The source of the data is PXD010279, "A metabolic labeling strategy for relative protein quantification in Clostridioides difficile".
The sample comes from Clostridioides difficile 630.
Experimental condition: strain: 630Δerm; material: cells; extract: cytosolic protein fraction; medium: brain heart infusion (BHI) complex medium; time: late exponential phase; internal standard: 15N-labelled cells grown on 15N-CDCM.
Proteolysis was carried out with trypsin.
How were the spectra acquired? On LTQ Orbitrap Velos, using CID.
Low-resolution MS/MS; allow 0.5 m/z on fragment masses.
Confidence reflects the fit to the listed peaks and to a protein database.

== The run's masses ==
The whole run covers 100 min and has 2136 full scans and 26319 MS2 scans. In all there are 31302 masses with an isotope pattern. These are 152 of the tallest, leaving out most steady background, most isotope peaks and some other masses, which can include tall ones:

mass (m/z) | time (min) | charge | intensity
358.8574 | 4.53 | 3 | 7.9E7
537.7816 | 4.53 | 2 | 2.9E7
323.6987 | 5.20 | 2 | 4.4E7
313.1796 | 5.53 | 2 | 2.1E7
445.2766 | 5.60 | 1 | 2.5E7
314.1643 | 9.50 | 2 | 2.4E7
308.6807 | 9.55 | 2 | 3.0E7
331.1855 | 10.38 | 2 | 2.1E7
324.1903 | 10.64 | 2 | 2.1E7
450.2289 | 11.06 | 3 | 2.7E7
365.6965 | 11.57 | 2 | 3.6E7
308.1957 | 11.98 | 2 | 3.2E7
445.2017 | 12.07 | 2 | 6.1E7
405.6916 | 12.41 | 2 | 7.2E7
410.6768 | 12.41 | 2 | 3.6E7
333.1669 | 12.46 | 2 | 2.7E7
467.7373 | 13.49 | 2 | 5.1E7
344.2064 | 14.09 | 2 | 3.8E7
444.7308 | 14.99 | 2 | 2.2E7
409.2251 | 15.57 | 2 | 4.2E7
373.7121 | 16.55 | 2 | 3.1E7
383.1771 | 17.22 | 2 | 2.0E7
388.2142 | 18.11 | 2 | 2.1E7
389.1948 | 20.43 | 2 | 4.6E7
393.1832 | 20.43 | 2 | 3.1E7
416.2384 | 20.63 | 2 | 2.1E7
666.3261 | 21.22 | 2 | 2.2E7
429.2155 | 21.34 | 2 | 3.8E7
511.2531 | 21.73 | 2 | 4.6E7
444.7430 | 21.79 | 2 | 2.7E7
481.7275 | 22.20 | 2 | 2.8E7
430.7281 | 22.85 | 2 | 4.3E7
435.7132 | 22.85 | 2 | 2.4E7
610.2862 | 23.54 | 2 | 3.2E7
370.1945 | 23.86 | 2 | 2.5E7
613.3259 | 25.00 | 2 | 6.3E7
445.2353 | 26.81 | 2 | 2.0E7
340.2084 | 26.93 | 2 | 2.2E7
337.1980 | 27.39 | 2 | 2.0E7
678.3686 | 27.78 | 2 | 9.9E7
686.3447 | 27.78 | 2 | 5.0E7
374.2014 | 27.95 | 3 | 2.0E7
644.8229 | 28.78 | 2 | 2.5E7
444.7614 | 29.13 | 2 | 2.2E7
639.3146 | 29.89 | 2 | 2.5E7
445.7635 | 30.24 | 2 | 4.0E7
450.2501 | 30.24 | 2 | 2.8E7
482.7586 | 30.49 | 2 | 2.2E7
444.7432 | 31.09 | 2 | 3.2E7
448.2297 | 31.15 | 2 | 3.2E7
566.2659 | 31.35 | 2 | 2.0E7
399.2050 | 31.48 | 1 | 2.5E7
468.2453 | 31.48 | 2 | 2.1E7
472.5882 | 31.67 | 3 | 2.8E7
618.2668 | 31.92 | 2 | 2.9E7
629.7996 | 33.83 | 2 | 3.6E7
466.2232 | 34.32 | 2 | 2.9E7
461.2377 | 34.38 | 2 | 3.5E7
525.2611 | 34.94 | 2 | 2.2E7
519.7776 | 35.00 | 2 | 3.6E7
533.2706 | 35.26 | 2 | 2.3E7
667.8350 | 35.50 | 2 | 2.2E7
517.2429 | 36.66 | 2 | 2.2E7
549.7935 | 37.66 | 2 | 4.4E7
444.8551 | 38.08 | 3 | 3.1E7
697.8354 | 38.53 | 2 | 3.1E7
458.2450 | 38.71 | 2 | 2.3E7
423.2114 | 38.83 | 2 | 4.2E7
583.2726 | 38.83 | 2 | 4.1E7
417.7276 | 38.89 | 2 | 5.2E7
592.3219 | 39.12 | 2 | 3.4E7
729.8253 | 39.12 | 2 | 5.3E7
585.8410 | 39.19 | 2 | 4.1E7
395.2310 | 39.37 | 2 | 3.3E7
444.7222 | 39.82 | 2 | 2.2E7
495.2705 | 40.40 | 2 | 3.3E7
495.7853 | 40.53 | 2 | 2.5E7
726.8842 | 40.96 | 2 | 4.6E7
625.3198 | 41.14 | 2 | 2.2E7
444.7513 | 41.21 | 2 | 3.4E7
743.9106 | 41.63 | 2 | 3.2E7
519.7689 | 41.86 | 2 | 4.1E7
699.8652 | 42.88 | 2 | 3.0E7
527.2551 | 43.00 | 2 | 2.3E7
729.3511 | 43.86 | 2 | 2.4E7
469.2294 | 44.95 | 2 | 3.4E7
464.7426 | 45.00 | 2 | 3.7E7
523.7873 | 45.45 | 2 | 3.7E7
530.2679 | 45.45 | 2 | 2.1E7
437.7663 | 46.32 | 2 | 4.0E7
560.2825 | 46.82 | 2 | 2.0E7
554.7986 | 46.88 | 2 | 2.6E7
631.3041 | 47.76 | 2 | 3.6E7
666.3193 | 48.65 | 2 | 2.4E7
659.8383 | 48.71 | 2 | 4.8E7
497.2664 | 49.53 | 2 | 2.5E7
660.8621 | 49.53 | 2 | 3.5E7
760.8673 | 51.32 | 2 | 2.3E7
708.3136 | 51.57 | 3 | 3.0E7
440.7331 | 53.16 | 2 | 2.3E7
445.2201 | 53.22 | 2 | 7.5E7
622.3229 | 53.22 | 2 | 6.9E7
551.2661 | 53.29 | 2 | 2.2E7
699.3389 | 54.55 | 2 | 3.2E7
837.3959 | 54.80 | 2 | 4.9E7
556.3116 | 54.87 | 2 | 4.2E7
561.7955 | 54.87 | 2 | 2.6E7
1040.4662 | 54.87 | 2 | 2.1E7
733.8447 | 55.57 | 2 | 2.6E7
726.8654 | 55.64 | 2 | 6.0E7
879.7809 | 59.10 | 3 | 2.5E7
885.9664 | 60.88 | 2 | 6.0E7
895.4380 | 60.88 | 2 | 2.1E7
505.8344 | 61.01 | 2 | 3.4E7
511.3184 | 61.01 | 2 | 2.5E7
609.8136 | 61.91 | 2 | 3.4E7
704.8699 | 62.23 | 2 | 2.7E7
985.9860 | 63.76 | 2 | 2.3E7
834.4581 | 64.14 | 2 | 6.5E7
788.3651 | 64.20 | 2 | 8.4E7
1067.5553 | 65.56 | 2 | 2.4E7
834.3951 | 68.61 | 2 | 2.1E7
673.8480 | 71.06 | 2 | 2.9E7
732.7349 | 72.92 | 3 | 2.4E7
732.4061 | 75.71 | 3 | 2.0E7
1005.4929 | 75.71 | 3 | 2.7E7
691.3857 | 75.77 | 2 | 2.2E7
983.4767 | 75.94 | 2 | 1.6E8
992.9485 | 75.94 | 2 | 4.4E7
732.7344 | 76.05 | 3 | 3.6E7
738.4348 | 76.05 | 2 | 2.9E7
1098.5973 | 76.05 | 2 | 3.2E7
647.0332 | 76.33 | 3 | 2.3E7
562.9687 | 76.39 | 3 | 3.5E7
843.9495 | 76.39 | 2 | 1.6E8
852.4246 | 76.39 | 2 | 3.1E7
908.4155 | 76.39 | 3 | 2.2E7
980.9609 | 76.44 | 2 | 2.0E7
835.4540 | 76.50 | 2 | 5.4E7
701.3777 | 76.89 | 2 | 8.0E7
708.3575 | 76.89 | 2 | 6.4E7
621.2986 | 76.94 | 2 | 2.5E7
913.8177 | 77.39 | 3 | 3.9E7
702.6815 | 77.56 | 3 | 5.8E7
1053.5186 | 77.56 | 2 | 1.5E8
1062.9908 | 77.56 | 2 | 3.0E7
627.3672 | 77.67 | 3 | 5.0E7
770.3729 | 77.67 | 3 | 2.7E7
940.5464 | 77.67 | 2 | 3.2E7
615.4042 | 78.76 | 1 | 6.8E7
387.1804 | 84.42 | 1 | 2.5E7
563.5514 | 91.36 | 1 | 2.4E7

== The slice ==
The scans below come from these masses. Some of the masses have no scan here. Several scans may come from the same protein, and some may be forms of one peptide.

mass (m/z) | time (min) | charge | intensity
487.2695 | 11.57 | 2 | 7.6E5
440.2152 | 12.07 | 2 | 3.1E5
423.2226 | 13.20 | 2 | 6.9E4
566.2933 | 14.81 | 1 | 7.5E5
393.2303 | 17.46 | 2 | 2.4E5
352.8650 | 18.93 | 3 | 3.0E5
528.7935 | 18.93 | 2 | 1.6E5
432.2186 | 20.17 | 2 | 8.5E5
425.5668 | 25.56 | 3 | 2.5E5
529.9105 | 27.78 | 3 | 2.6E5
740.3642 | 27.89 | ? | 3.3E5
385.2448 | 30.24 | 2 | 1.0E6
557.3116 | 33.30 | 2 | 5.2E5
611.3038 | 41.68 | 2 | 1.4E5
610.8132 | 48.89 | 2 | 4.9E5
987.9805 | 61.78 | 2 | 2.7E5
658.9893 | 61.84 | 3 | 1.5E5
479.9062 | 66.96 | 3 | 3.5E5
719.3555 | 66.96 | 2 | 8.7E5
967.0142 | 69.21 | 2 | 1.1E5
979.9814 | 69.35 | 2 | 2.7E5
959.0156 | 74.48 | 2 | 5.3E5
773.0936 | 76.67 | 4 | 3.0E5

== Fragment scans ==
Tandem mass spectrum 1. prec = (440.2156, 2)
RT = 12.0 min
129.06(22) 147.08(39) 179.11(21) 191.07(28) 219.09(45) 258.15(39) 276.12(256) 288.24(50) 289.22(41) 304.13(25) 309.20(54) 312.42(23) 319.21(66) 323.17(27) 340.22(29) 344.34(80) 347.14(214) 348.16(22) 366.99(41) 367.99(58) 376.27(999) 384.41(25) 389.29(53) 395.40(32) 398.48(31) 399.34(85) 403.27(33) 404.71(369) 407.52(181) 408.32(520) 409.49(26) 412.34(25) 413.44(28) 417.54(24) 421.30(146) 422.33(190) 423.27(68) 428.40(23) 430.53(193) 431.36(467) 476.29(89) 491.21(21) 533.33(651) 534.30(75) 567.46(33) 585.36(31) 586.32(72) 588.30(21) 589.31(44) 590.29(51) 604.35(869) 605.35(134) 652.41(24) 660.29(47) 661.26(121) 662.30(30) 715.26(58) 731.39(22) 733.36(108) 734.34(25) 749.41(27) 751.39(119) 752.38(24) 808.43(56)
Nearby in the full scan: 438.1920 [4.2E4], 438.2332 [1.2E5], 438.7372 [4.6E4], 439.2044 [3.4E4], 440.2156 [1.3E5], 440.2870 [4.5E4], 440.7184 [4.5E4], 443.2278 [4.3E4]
Peak annotations:
- 147.08: y1 +K
- 389.29: y3 +IE
- 476.29: y4 +S
- 533.33: y5 +G
- 604.35: y6 +A
- 751.39: y7 +M[+15.9949]
- 376.27: y7^2+
- 808.43: y8 +G
- 404.71: y8^2+
- 129.06: b2 +AG
- 347.14: b4 +M[+15.9949]A
- 491.21: b6 +GS
- 733.36: b8 +IE
- 715.26: b8-18
- 319.21: a4
- 276.12: b3 or y2
- 431.36: prec-18^2+
- 534.30: y5 13C
- 605.35: y6 13C
- 752.38: y7 13C
Best hit: AGM[+15.9949]AGSIEK [99%]
Source protein: Cysteine synthase (cysK, Q186F0)

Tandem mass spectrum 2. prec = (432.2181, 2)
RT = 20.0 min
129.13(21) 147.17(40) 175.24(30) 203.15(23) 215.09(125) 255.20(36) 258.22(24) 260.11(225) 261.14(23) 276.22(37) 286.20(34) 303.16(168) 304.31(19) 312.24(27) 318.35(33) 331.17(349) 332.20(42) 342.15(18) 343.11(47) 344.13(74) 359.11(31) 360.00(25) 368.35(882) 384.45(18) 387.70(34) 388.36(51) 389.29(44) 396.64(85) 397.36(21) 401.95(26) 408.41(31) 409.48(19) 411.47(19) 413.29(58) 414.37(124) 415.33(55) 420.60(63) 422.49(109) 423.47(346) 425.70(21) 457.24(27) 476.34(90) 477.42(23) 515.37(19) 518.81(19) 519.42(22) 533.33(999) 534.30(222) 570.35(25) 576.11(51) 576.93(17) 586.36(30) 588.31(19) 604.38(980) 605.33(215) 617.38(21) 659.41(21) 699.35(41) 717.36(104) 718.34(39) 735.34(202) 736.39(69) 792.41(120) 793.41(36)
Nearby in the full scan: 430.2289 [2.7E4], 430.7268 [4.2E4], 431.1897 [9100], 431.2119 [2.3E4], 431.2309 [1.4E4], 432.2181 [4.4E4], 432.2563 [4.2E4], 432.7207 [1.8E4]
Compared with scan 1, the neutral mass is about 16.00 Da lighter. Recurring here: that scan's y1, y3, y4, y5 and y6. Moved by the same mass, divided by the ion's charge: that scan's b4 to 331.17, b8 to 717.36, y7 to 735.34, y7^2+ to 368.35, y8 to 792.41.
Peak annotations:
- 147.17: y1 +K
- 276.22: y2 +E
- 389.29: y3 +I
- 476.34: y4 +S
- 533.33: y5 +G
- 604.38: y6 +A
- 735.34: y7 +M
- 368.35: y7^2+
- 792.41: y8 +G
- 396.64: y8^2+
- 260.11: b3 +AGM
- 331.17: b4 +A
- 588.31: b7 +GSI
- 717.36: b8 +E
- 586.36: y6-18
- 457.24: b6-18
- 570.35: b7-18
- 699.35: b8-18
- 303.16: a4 or y6^2+
- 423.47: prec-18^2+
- 477.42: y4 13C
- 534.30: y5 13C
- 605.33: y6 13C
- 736.39: y7 13C
- 793.41: y8 13C
Best hit: AGMAGSIEK [99%]
Source protein: Cysteine synthase (cysK, Q186F0)

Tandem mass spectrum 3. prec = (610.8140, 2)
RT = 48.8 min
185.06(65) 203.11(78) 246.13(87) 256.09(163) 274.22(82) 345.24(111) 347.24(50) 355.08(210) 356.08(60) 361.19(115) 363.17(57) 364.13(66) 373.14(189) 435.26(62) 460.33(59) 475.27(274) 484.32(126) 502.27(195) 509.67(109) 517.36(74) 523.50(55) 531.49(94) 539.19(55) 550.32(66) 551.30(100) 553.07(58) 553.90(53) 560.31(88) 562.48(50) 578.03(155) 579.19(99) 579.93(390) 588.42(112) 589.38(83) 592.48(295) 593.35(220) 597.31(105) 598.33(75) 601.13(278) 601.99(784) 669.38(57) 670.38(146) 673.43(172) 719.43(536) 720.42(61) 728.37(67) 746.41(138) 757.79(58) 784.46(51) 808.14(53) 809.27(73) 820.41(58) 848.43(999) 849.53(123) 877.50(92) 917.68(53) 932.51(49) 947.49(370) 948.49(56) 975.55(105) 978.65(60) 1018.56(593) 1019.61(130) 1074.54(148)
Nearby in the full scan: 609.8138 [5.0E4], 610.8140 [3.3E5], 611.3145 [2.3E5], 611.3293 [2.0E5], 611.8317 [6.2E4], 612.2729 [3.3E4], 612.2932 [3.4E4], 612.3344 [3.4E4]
Peak annotations:
- 361.19: y3 +DVK
- 475.27: y4 +N
- 719.43: y6 +IM
- 848.43: y7 +E
- 947.49: y8 +V
- 1018.56: y9 +A
- 560.31: y10^2+ +T
- 203.11: b2 +TT
- 274.22: b3 +A
- 373.14: b4 +V
- 502.27: b5 +E
- 746.41: b7 +IM
- 975.55: b9 +ND
- 1074.54: b10 +V
- 185.06: b2-18
- 256.09: b3-18
- 484.32: b5-18
- 597.31: b6-18
- 728.37: b7-18
- 345.24: a4
- 246.13: a3 or y2
- 601.99: prec-18^2+
- 720.42: y6 13C
- 849.53: y7 13C
- 948.49: y8 13C
- 1019.61: y9 13C
Best hit: TTAVEIMNDVK [99%]
Source protein: Cysteine synthase (cysK, Q186F0)

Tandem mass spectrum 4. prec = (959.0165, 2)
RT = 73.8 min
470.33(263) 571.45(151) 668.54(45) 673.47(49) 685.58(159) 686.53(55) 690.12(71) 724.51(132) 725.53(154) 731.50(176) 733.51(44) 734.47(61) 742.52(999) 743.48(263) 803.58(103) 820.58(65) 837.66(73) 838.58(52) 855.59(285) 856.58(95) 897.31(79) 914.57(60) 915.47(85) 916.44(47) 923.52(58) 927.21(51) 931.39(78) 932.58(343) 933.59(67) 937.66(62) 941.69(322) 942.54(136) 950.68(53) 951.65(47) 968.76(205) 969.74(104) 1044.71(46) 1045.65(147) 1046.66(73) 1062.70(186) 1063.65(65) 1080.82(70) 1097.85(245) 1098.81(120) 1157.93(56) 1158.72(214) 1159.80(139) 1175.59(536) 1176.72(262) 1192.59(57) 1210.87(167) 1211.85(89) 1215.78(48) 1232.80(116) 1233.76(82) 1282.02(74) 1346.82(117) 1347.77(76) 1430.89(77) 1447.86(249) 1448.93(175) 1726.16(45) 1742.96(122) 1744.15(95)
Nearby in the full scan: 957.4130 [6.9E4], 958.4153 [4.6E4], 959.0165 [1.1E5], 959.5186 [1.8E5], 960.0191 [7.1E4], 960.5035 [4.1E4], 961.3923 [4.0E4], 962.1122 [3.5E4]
Peak annotations:
- 470.33: y4
- 571.45: y5 +T
- 685.58: y6 +N
- 742.52: y7 +G
- 855.59: y8 +I
- 968.76: y9 +L
- 1097.85: y10 +E
- 1210.87: y11 +L
- 1282.02: y12 +A
- 820.58: b7
- 1062.70: b9 +EL
- 1175.59: b10 +I
- 1232.80: b11 +G
- 1346.82: b12 +N
- 1447.86: b13 +T
- 1742.96: b16 +PVV
- 668.54: y6-17
- 724.51: y7-18
- 725.53: y7-17
- 837.66: y8-18
- 1080.82: y10-17
- 803.58: b7-17
- 931.39: b8-18
- 932.58: b8-17
- 1044.71: b9-18
- 1045.65: b9-17
- 1158.72: b10-17
- 1215.78: b11-17
- 1430.89: b13-17
- 1726.16: b16-17
- 686.53: y6 13C
- 743.48: y7 13C
- 856.58: y8 13C
- 933.59: b8-17 13C
- 969.74: y9 13C
- 1046.66: b9-17 13C
- 1063.65: b9 13C
- 1098.81: y10 13C
- 1159.80: b10-17 13C
- 1176.72: b10 13C
- 1211.85: y11 13C
- 1233.76: b11 13C
- 1347.77: b12 13C
- 1448.93: b13 13C
- 1744.15: b16 13C
Best hit: MLYNNALELIGNTPVVR [99%]
Source protein: Cysteine synthase (cysK, Q186F0)

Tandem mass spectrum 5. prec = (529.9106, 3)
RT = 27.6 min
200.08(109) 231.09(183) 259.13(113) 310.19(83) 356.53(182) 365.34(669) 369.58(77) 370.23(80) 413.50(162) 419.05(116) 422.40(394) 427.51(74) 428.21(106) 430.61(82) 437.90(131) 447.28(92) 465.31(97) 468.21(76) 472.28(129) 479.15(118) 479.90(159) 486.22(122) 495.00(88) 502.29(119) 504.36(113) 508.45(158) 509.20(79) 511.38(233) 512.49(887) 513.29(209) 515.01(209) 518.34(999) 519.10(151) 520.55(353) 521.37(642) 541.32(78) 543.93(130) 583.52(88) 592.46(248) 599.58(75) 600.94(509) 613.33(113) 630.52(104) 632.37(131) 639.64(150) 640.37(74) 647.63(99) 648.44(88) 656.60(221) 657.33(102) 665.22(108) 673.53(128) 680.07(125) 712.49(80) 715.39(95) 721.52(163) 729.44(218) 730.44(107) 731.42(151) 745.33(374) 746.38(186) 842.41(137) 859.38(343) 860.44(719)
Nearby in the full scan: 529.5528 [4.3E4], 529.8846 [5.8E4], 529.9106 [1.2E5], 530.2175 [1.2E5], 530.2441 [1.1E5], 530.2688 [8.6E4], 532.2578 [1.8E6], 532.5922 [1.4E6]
Peak annotations:
- 310.19: y2 +YK
- 447.28: y3 +H
- 518.34: y4 +A
- 632.37: y5 +N
- 729.44: y6 +P
- 365.34: y6^2+
- 422.40: y7^2+ +N
- 479.90: y8^2+ +D
- 543.93: y9^2+ +K
- 600.94: y10^2+ +N
- 259.13: b2 +[-17.0265]-QF
- 502.29: b4 +EN
- 745.33: b6 +KD
- 859.38: b7 +N
- 721.52: b12^2+
- 370.23: b3-18
- 613.33: b5-17
- 231.09: a2
- 730.44: y6 13C
- 746.38: b6 13C
Best hit: [-17.0265]-QFENKDNPNAHYK [99%]
Source protein: Cysteine synthase (cysK, Q186F0)

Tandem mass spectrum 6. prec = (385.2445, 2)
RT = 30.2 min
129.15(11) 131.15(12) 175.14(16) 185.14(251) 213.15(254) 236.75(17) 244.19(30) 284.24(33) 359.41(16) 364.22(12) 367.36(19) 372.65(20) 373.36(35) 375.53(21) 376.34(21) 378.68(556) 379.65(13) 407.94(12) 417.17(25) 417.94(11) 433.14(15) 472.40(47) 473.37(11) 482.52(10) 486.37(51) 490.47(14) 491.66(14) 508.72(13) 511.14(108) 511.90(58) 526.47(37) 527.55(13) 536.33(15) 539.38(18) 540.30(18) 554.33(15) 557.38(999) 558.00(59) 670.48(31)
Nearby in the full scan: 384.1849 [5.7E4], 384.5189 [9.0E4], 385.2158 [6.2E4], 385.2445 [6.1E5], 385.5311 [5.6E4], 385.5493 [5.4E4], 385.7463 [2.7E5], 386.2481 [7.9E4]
Peak annotations:
- 244.19: y2 +PK
- 373.36: y3 +E
- 486.37: y4 +L
- 557.38: y5 +A
- 670.48: y6 +I
- 213.15: b2 +VI
- 284.24: b3 +A
- 526.47: b5 +LE
- 185.14: a2
- 527.55: b5 13C
Best hit: VIALEPK [99%]
Source protein: Cysteine synthase (cysK, Q186F0)

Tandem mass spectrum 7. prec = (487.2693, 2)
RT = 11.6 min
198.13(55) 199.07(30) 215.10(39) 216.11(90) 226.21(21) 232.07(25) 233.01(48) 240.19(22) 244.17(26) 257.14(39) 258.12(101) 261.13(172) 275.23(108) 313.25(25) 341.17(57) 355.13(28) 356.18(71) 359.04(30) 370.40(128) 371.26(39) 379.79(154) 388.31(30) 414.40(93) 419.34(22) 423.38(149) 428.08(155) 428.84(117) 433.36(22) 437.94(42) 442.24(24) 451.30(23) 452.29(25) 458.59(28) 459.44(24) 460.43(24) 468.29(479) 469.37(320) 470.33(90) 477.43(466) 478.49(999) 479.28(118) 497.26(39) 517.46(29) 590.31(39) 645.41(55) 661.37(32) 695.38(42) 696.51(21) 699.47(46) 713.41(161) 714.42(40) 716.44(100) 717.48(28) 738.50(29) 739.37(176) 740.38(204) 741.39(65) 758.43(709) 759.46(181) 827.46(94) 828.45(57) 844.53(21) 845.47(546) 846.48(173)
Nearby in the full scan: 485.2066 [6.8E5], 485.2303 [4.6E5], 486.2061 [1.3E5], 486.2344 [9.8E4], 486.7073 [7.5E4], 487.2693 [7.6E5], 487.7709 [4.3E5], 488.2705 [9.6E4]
Peak annotations:
- 261.13: y2 +NK
- 477.43: y4 +SE
- 590.31: y5 +I
- 661.37: y6 +A
- 758.43: y7 +P
- 379.79: y7^2+
- 845.47: y8 +S
- 423.38: y8^2+
- 216.11: b2 +KS
- 313.25: b3 +P
- 497.26: b5 +AI
- 713.41: b7 +SE
- 827.46: b8 +N
- 244.17: y2-17
- 740.38: y7-18
- 198.13: b2-18
- 695.38: b7-18
- 414.40: b8^2+ or y8-18^2+
- 478.49: prec-18^2+
- 714.42: b7 13C
- 759.46: y7 13C
- 846.48: y8 13C
Best hit: KSPAISENK [99%]
Source protein: Cysteine synthase (cysK, Q186F0)

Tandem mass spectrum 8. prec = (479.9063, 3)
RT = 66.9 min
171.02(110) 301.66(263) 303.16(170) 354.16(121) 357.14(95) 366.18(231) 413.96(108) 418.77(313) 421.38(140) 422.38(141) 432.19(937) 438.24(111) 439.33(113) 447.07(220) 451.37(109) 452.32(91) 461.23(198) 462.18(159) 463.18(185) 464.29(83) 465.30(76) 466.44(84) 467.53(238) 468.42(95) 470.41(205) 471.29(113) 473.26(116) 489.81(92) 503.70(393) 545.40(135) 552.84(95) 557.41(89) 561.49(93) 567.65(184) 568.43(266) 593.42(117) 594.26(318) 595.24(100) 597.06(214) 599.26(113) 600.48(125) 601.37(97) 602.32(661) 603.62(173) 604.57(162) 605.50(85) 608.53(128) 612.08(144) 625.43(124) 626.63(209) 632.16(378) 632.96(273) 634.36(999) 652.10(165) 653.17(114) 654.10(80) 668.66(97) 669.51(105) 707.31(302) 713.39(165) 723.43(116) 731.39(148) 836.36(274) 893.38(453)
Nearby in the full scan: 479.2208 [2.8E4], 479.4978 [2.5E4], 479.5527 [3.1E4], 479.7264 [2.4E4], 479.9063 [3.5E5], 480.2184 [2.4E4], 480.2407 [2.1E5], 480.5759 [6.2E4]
Peak annotations:
- 303.16: y2 +QR
- 432.19: y3 +E
- 545.40: y4 +L
- 602.32: y5 +G
- 301.66: y5^2+
- 731.39: y6 +E
- 366.18: y6^2+
- 552.84: y9^2+ +EML
- 634.36: y10^2+ +Y
- 171.02: b2 +AV
- 463.18: b4 +YE
- 594.26: b5 +M
- 707.31: b6 +L
- 354.16: b6^2+
- 836.36: b7 +E
- 418.77: b7^2+
- 893.38: b8 +G
- 503.70: b9^2+ +L
- 568.43: b10^2+ +E
- 632.16: b11^2+ +Q
- 595.24: b5 13C
Best hit: AVYEMLEGLEQR [99%]
Source protein: Cysteine synthase (cysK, Q186F0)

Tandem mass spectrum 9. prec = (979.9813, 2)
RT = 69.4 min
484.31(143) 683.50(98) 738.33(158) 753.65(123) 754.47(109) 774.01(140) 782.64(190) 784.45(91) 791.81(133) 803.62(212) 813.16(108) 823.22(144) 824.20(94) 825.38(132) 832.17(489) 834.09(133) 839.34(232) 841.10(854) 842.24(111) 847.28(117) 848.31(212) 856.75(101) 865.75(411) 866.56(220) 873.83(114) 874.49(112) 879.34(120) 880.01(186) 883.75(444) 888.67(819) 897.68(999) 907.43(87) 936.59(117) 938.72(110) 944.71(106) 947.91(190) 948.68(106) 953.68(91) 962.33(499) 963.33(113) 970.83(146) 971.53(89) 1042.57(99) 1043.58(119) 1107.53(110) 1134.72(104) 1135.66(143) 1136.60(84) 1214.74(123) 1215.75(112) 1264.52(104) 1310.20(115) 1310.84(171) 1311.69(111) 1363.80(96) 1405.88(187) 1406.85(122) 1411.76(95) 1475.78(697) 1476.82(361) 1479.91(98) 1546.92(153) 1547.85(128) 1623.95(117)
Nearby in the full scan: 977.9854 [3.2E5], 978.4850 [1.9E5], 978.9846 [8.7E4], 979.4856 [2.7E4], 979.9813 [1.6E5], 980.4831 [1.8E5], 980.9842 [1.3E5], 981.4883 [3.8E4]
Peak annotations:
- 1107.53: y9
- 1475.78: y13
- 1546.92: y14 +A
- 774.01: y14^2+
- 484.31: b5
- 753.65: b8 +PDG
- 1405.88: b13
- 1623.95: b15 +SM
- 841.10: b16^2+ +G
- 897.68: b17^2+ +I
- 683.50: y6-18
- 1406.85: b13 13C
- 1476.82: y13 13C
- 1547.85: y14 13C
Best hit: IVTVAPDGVDKYM[+15.9949]SMGIF [65%] or IVTVAPDGVDKYMSM[+15.9949]GIF [30%]
Localization is not certain.
Source protein: Cysteine synthase (cysK, Q186F0)

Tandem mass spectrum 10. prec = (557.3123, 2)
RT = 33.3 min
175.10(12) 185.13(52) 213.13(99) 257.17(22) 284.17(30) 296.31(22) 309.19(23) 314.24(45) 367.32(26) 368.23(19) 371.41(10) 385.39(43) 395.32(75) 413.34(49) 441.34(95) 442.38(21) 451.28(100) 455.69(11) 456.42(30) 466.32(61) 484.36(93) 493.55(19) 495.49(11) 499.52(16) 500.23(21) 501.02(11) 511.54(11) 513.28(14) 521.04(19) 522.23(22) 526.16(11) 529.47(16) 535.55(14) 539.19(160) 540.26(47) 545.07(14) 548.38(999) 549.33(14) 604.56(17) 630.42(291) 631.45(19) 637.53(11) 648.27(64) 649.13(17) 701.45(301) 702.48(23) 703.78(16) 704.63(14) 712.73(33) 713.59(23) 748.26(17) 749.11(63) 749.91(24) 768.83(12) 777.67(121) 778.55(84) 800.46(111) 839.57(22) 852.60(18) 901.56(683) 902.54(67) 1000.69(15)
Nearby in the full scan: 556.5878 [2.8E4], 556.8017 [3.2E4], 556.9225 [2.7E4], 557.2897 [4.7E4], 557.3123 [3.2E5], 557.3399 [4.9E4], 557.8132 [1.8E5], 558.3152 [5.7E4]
Peak annotations:
- 630.42: y6
- 701.45: y7 +A
- 800.46: y8 +V
- 901.56: y9 +T
- 451.28: y9^2+
- 213.13: b2 +IV
- 314.24: b3 +T
- 413.34: b4 +V
- 484.36: b5 +A
- 296.31: b3-18
- 395.32: b4-18
- 466.32: b5-18
- 185.13: a2
- 385.39: a4
- 456.42: a5
- 548.38: prec-18^2+
- 631.45: y6 13C
- 702.48: y7 13C
- 902.54: y9 13C
Best hit: IVTVAPDGVDK [99%]
Source protein: Cysteine synthase (cysK, Q186F0)

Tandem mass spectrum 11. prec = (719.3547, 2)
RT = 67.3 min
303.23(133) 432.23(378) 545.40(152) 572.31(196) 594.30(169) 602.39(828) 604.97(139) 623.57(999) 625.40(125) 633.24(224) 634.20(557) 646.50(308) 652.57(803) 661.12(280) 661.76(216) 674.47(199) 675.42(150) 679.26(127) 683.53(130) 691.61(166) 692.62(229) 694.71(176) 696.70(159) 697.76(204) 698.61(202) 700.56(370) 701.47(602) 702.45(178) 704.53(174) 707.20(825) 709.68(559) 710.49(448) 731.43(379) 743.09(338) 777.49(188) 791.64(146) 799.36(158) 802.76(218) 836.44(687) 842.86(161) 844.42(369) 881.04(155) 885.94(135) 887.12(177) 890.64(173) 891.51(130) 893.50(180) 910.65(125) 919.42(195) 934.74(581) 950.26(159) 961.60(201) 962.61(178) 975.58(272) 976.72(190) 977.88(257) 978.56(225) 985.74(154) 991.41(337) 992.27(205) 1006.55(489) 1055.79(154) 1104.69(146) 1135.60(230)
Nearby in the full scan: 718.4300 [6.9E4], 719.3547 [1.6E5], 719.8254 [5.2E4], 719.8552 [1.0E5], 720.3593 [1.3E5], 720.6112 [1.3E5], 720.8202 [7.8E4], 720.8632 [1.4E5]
The same neutral mass as scan 8, at another charge and at about the same time. Shared peaks include scan 8's b5, b7, b8, y2, y3, y4, y5 and y6.
Peak annotations:
- 303.23: y2 +QR
- 432.23: y3 +E
- 545.40: y4 +L
- 602.39: y5 +G
- 731.43: y6 +E
- 844.42: y7 +L
- 975.58: y8 +M
- 1104.69: y9 +E
- 594.30: b5
- 836.44: b7 +LE
- 893.50: b8 +G
- 1006.55: b9 +L
- 1135.60: b10 +E
- 978.56: a9
- 976.72: y8 13C
Best hit: AVYEMLEGLEQR [99%]
Source protein: Cysteine synthase (cysK, Q186F0)

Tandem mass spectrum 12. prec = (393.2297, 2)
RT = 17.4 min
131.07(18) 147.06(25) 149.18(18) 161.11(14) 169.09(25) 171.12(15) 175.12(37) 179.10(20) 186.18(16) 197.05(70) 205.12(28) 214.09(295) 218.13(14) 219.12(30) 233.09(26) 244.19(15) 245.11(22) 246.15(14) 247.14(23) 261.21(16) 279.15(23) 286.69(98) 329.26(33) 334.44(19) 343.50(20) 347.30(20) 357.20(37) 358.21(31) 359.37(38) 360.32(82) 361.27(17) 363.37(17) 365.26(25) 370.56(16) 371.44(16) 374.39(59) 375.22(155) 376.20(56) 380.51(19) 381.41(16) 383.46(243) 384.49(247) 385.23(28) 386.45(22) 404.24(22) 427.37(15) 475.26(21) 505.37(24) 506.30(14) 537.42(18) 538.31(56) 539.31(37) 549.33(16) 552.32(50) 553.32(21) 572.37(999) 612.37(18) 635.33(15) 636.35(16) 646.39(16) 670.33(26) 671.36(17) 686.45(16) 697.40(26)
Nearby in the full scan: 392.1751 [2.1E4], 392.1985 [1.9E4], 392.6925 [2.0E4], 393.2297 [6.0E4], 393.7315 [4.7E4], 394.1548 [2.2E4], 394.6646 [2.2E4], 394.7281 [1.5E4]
Peak annotations:
- 147.06: y1 +K
- 404.24: y4 +GSI
- 475.26: y5 +A
- 572.37: y6 +P
- 286.69: y6^2+
- 214.09: b2 +VN
- 329.26: y3-18
- 197.05: b2-17
- 365.26: b4-17
- 384.49: prec-18^2+
Best hit: VNPAGSIK [90%]
Source protein: Cysteine synthase (cysK, Q186F0)

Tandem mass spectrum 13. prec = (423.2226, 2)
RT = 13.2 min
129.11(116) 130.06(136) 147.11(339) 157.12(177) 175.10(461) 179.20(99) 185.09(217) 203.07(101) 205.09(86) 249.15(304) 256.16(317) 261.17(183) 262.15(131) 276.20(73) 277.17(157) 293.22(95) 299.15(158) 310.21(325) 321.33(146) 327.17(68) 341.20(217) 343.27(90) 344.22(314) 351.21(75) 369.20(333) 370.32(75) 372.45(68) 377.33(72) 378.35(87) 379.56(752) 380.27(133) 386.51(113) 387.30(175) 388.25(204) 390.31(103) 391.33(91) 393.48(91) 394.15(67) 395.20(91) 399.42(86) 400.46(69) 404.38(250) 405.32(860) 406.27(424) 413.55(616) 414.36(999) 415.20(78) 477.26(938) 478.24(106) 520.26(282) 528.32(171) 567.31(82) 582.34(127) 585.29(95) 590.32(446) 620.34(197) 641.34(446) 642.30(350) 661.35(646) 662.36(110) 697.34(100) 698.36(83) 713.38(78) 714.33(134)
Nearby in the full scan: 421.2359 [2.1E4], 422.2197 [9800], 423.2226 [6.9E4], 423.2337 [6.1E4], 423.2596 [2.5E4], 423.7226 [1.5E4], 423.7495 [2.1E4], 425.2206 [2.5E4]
Compared with scan 7, this peptide measures about 128.09 Da lighter. Shared peaks include that scan's y2, y4, y5 and y6. Moved by the same mass: scan 7's b3 to 185.09 (b2 here), b5 to 369.20 (b4 here), b7 to 585.29 (b6 here).
Peak annotations:
- 147.11: y1 +K
- 261.17: y2 +N
- 390.31: y3 +E
- 477.26: y4 +S
- 590.32: y5 +I
- 661.35: y6 +A
- 185.09: b2 +SP
- 256.16: b3 +A
- 369.20: b4 +I
- 585.29: b6 +SE
- 129.11: y1-18
- 130.06: y1-17
- 351.21: b4-18
- 567.31: b6-18
- 157.12: a2
- 414.36: prec-18^2+
- 370.32: b4 13C
- 478.24: y4 13C
- 662.36: y6 13C
Best hit: SPAISENK [99%]
Source protein: Cysteine synthase (cysK, Q186F0)

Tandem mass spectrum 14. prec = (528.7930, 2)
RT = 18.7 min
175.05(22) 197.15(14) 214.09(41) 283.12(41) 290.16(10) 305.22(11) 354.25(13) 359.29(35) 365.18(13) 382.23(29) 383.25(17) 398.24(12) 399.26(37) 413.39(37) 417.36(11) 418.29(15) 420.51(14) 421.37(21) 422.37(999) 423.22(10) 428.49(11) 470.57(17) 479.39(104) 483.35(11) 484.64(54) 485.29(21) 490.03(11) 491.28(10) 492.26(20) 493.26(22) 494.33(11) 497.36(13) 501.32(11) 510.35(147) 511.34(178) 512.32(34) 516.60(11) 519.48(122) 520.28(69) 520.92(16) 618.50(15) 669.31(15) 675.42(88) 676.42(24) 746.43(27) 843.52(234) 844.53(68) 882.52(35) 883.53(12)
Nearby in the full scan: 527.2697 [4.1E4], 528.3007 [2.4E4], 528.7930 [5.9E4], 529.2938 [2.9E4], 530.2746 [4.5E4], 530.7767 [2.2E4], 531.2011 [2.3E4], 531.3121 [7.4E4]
Relative to scan 12, the neutral mass is about 271.13 Da heavier. Shared peaks include that scan's b2. Moved by the same mass, divided by the ion's charge: that scan's y4 to 675.42 (y6 here), y5 to 746.43 (y7 here), y6 to 843.52 (y8 here), y6^2+ to 422.37 (y8^2+ here).
Peak annotations:
- 175.05: y1 +R
- 675.42: y6
- 746.43: y7 +A
- 843.52: y8 +P
- 422.37: y8^2+
- 479.39: y9^2+ +N
- 214.09: b2 +VN
- 382.23: b4 +PA
- 882.52: b9
- 413.39: y8-18^2+
- 421.37: b5-18
- 283.12: a3
- 519.48: prec-18^2+
- 676.42: y6 13C
- 844.53: y8 13C
- 883.53: b9 13C
Best hit: VNPAGSIKDR [99%]
Source protein: Cysteine synthase (cysK, Q186F0)

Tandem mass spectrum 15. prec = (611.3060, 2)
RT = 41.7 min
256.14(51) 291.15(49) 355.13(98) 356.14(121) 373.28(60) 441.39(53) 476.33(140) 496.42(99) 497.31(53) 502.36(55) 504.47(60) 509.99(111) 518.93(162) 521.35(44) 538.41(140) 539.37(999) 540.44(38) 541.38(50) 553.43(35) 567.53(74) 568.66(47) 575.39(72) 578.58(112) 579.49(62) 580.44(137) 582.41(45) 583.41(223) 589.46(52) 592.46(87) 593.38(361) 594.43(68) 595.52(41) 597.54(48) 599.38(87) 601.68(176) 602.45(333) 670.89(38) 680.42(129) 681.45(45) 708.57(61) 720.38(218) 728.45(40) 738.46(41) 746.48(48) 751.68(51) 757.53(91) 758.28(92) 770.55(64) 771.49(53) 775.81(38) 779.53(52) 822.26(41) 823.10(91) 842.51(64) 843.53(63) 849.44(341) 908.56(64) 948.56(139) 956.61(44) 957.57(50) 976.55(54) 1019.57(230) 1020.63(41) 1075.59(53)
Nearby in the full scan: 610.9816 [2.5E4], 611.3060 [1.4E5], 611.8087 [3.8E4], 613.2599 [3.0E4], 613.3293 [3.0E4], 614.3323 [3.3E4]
Compared with scan 3, this peptide measures about 0.98 Da heavier. Recurring here: that scan's b4, b5 and b7.
Peak annotations:
- 476.33: y4
- 720.38: y6 +IM
- 849.44: y7 +E
- 948.56: y8 +V
- 1019.57: y9 +A
- 373.28: b4
- 502.36: b5 +E
- 746.48: b7 +IM
- 976.55: b9 +N[+0.9840]D
- 1075.59: b10 +V
- 256.14: b3-18
- 355.13: b4-18
- 728.45: b7-18
- 602.45: prec-18^2+
- 1020.63: y9 13C
Best hit: TTAVEIMN[+0.9840]DVK [95%]
Source protein: Cysteine synthase (cysK, Q186F0)

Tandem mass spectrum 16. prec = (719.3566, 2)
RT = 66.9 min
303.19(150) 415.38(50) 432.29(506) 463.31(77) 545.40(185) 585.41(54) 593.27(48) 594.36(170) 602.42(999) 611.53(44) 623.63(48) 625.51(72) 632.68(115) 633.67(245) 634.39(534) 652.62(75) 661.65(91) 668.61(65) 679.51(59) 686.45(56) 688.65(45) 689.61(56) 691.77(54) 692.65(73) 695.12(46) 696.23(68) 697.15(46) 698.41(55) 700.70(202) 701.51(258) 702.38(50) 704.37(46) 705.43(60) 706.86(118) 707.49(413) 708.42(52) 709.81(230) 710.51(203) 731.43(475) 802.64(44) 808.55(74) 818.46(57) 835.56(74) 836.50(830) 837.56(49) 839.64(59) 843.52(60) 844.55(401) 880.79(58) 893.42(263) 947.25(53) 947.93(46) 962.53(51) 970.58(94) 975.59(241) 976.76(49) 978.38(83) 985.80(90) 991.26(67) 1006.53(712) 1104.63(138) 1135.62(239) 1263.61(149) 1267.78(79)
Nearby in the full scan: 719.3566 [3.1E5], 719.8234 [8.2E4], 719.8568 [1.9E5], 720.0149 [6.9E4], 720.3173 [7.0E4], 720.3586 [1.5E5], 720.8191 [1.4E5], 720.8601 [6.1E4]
The same neutral mass as scan 8, at another charge and at about the same time. The peaks in common include that scan's b7, b8, y2, y3, y4, y5, y6 and y10^2+.
Peak annotations:
- 303.19: y2 +QR
- 432.29: y3 +E
- 545.40: y4 +L
- 602.42: y5 +G
- 731.43: y6 +E
- 844.55: y7 +L
- 975.59: y8 +M
- 1104.63: y9 +E
- 1267.78: y10 +Y
- 634.39: y10^2+
- 463.31: b4
- 594.36: b5 +M
- 707.49: b6 +L
- 836.50: b7 +E
- 893.42: b8 +G
- 1006.53: b9 +L
- 1135.62: b10 +E
- 1263.61: b11 +Q
- 585.41: y5-17
- 818.46: b7-18
- 679.51: a6
- 808.55: a7
- 710.51: prec-18^2+
- 708.42: b6 13C
- 837.56: b7 13C
- 976.76: y8 13C
Best hit: AVYEMLEGLEQR [99%]
Source protein: Cysteine synthase (cysK, Q186F0)

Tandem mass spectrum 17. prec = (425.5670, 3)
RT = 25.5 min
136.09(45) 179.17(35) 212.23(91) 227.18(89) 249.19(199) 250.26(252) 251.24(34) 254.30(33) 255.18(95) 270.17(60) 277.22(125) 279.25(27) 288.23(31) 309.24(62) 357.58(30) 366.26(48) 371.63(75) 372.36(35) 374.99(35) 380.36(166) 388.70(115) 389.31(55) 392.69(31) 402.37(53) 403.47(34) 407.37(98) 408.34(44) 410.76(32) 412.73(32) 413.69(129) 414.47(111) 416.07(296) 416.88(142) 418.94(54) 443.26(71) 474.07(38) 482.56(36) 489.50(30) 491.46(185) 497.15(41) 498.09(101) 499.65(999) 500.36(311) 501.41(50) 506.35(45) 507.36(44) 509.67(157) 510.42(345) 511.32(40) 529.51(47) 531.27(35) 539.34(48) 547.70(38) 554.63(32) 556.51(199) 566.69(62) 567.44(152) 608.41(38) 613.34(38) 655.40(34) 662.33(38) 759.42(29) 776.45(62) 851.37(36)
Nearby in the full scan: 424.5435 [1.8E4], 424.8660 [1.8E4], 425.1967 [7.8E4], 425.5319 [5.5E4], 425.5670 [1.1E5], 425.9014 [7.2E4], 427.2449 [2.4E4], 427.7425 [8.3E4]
Peak annotations:
- 288.23: y2 +IR
- 402.37: y3 +N
- 250.26: y4^2+ +P
- 613.34: y5 +N
- 556.51: y9^2+
- 277.22: b2 +YL
- 662.33: b5 +KEQ
- 776.45: b6 +N
- 388.70: b6^2+
- 249.19: a2
- 499.65: y8^2+ or y4
Best hit: YLKEQNPNIR [99%]
Source protein: Cysteine synthase (cysK, Q186F0)

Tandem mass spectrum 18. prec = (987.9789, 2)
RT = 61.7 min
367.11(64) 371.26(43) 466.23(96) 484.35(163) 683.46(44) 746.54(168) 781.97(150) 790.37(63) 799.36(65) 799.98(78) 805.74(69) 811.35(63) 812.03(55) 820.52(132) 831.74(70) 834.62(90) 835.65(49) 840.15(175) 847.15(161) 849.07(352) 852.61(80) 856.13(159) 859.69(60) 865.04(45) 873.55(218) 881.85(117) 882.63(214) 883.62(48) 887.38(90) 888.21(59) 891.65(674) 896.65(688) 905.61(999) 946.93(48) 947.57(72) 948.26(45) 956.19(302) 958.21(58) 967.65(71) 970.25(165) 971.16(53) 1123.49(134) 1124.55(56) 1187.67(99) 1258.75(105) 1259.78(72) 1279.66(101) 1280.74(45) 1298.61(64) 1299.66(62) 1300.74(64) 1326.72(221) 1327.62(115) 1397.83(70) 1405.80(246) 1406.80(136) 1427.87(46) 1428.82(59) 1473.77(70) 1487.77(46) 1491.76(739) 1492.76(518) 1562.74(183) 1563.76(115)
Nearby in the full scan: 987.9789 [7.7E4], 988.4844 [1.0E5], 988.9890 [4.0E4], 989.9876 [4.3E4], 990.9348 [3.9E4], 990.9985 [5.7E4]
Compared with scan 10, this peptide measures about 861.33 Da heavier. Shared peaks include scan 10's b5. Moved by the same mass, divided by the ion's charge: scan 10's y6 to 1491.76 (y13 here), y7 to 1562.74 (y14 here), y9^2+ to 881.85 (y16^2+ here).
Peak annotations:
- 1123.49: y9
- 1279.66: y11 +GV
- 1491.76: y13 +PD
- 746.54: y13^2+
- 1562.74: y14 +A
- 781.97: y14^2+
- 881.85: y16^2+ +TV
- 484.35: b5
- 852.61: b9
- 967.65: b10 +D
- 1258.75: b12 +KY
- 1405.80: b13 +M[+15.9949]
- 820.52: b15^2+ +SM[+15.9949]
- 849.07: b16^2+ +G
- 905.61: b17^2+ +I
- 1473.77: y13-18
- 834.62: b9-18
- 896.65: b17-18^2+
- 466.23: y4-17 or b5-18
- 835.65: b9-18 13C
- 1124.55: y9 13C
- 1259.78: b12 13C
- 1280.74: y11 13C
- 1406.80: b13 13C
- 1563.76: y14 13C
Best hit: IVTVAPDGVDKYM[+15.9949]SM[+15.9949]GIF [99%]
Source protein: Cysteine synthase (cysK, Q186F0)

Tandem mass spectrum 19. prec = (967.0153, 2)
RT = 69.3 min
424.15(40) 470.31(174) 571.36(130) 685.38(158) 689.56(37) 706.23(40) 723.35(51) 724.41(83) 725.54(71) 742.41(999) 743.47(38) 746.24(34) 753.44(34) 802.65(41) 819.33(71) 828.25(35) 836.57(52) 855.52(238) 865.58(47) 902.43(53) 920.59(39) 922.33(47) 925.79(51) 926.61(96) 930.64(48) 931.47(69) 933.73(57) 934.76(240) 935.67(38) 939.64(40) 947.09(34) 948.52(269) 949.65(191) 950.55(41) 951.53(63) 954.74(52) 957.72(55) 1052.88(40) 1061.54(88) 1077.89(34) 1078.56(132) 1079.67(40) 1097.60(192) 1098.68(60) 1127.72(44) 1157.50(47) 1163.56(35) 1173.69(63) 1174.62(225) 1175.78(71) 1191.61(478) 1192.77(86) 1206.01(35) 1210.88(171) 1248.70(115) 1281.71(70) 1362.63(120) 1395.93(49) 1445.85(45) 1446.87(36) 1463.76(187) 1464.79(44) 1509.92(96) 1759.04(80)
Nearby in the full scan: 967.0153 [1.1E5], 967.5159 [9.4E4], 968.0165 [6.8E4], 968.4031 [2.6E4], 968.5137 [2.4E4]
Compared with scan 4, the neutral mass is about 16.00 Da heavier. The peaks in common include that scan's y4, y5, y6, y7, y8, y10, y11 and y12. Shifted by that mass: that scan's b9 to 1078.56, b10 to 1191.61, b11 to 1248.70, b12 to 1362.63, b13 to 1463.76.
Peak annotations:
- 470.31: y4
- 571.36: y5 +T
- 685.38: y6 +N
- 742.41: y7 +G
- 855.52: y8 +I
- 1097.60: y10 +EL
- 1210.88: y11 +L
- 1281.71: y12 +A
- 1395.93: y13 +N
- 1509.92: y14 +N
- 424.15: b3 +M[+15.9949]LY
- 723.35: b6 +NNA
- 1078.56: b9 +LEL
- 1191.61: b10 +I
- 1248.70: b11 +G
- 1362.63: b12 +N
- 1463.76: b13 +T
- 1759.04: b16 +PVV
- 724.41: y7-18
- 951.53: y9-17
- 706.23: b6-17
- 819.33: b7-17
- 948.52: b8-17
- 1061.54: b9-17
- 1173.69: b10-18
- 1174.62: b10-17
- 1445.85: b13-18
- 1163.56: a10
- 743.47: y7 13C
- 949.65: b8-17 13C
- 1098.68: y10 13C
- 1175.78: b10-17 13C
- 1192.77: b10 13C
- 1446.87: b13-18 13C
- 1464.79: b13 13C
Best hit: M[+15.9949]LYNNALELIGNTPVVR [99%]
Source protein: Cysteine synthase (cysK, Q186F0)

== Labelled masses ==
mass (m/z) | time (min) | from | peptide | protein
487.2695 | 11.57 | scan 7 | KSPAISENK | cysK
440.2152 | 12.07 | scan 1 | AGM[+15.9949]AGSIEK | cysK
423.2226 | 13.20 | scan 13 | SPAISENK | cysK
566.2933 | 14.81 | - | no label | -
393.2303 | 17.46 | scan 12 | VNPAGSIK | cysK
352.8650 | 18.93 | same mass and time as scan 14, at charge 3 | VNPAGSIKDR | cysK
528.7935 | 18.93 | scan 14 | VNPAGSIKDR | cysK
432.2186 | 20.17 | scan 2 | AGMAGSIEK | cysK
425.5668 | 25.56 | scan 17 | YLKEQNPNIR | cysK
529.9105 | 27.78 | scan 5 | [-17.0265]-QFENKDNPNAHYK | cysK
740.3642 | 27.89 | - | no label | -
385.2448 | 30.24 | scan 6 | VIALEPK | cysK
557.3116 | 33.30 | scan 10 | IVTVAPDGVDK | cysK
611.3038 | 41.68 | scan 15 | TTAVEIMN[+0.9840]DVK | cysK
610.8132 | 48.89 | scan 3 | TTAVEIMNDVK | cysK
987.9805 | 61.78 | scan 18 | IVTVAPDGVDKYM[+15.9949]SM[+15.9949]GIF | cysK
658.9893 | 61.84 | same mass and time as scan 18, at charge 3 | IVTVAPDGVDKYM[+15.9949]SM[+15.9949]GIF | cysK
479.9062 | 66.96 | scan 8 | AVYEMLEGLEQR | cysK
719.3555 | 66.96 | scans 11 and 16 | AVYEMLEGLEQR | cysK
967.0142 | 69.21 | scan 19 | M[+15.9949]LYNNALELIGNTPVVR | cysK
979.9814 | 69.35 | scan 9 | IVTVAPDGVDKYM[+15.9949]SMGIF (site uncertain) | cysK
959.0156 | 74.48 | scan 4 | MLYNNALELIGNTPVVR | cysK
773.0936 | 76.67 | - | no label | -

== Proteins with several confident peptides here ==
- Scans 1, 2, 3, 4, 5, 6, 7, 8, 9, 10, 11, 12, 13, 14, 15, 16, 17, 18 and 19: 13 peptides of Cysteine synthase (cysK, Q186F0). These scans cover residues 1-17, 37-58, 120-128, 144-167, 188-213 and 285-302 of its 302 residues.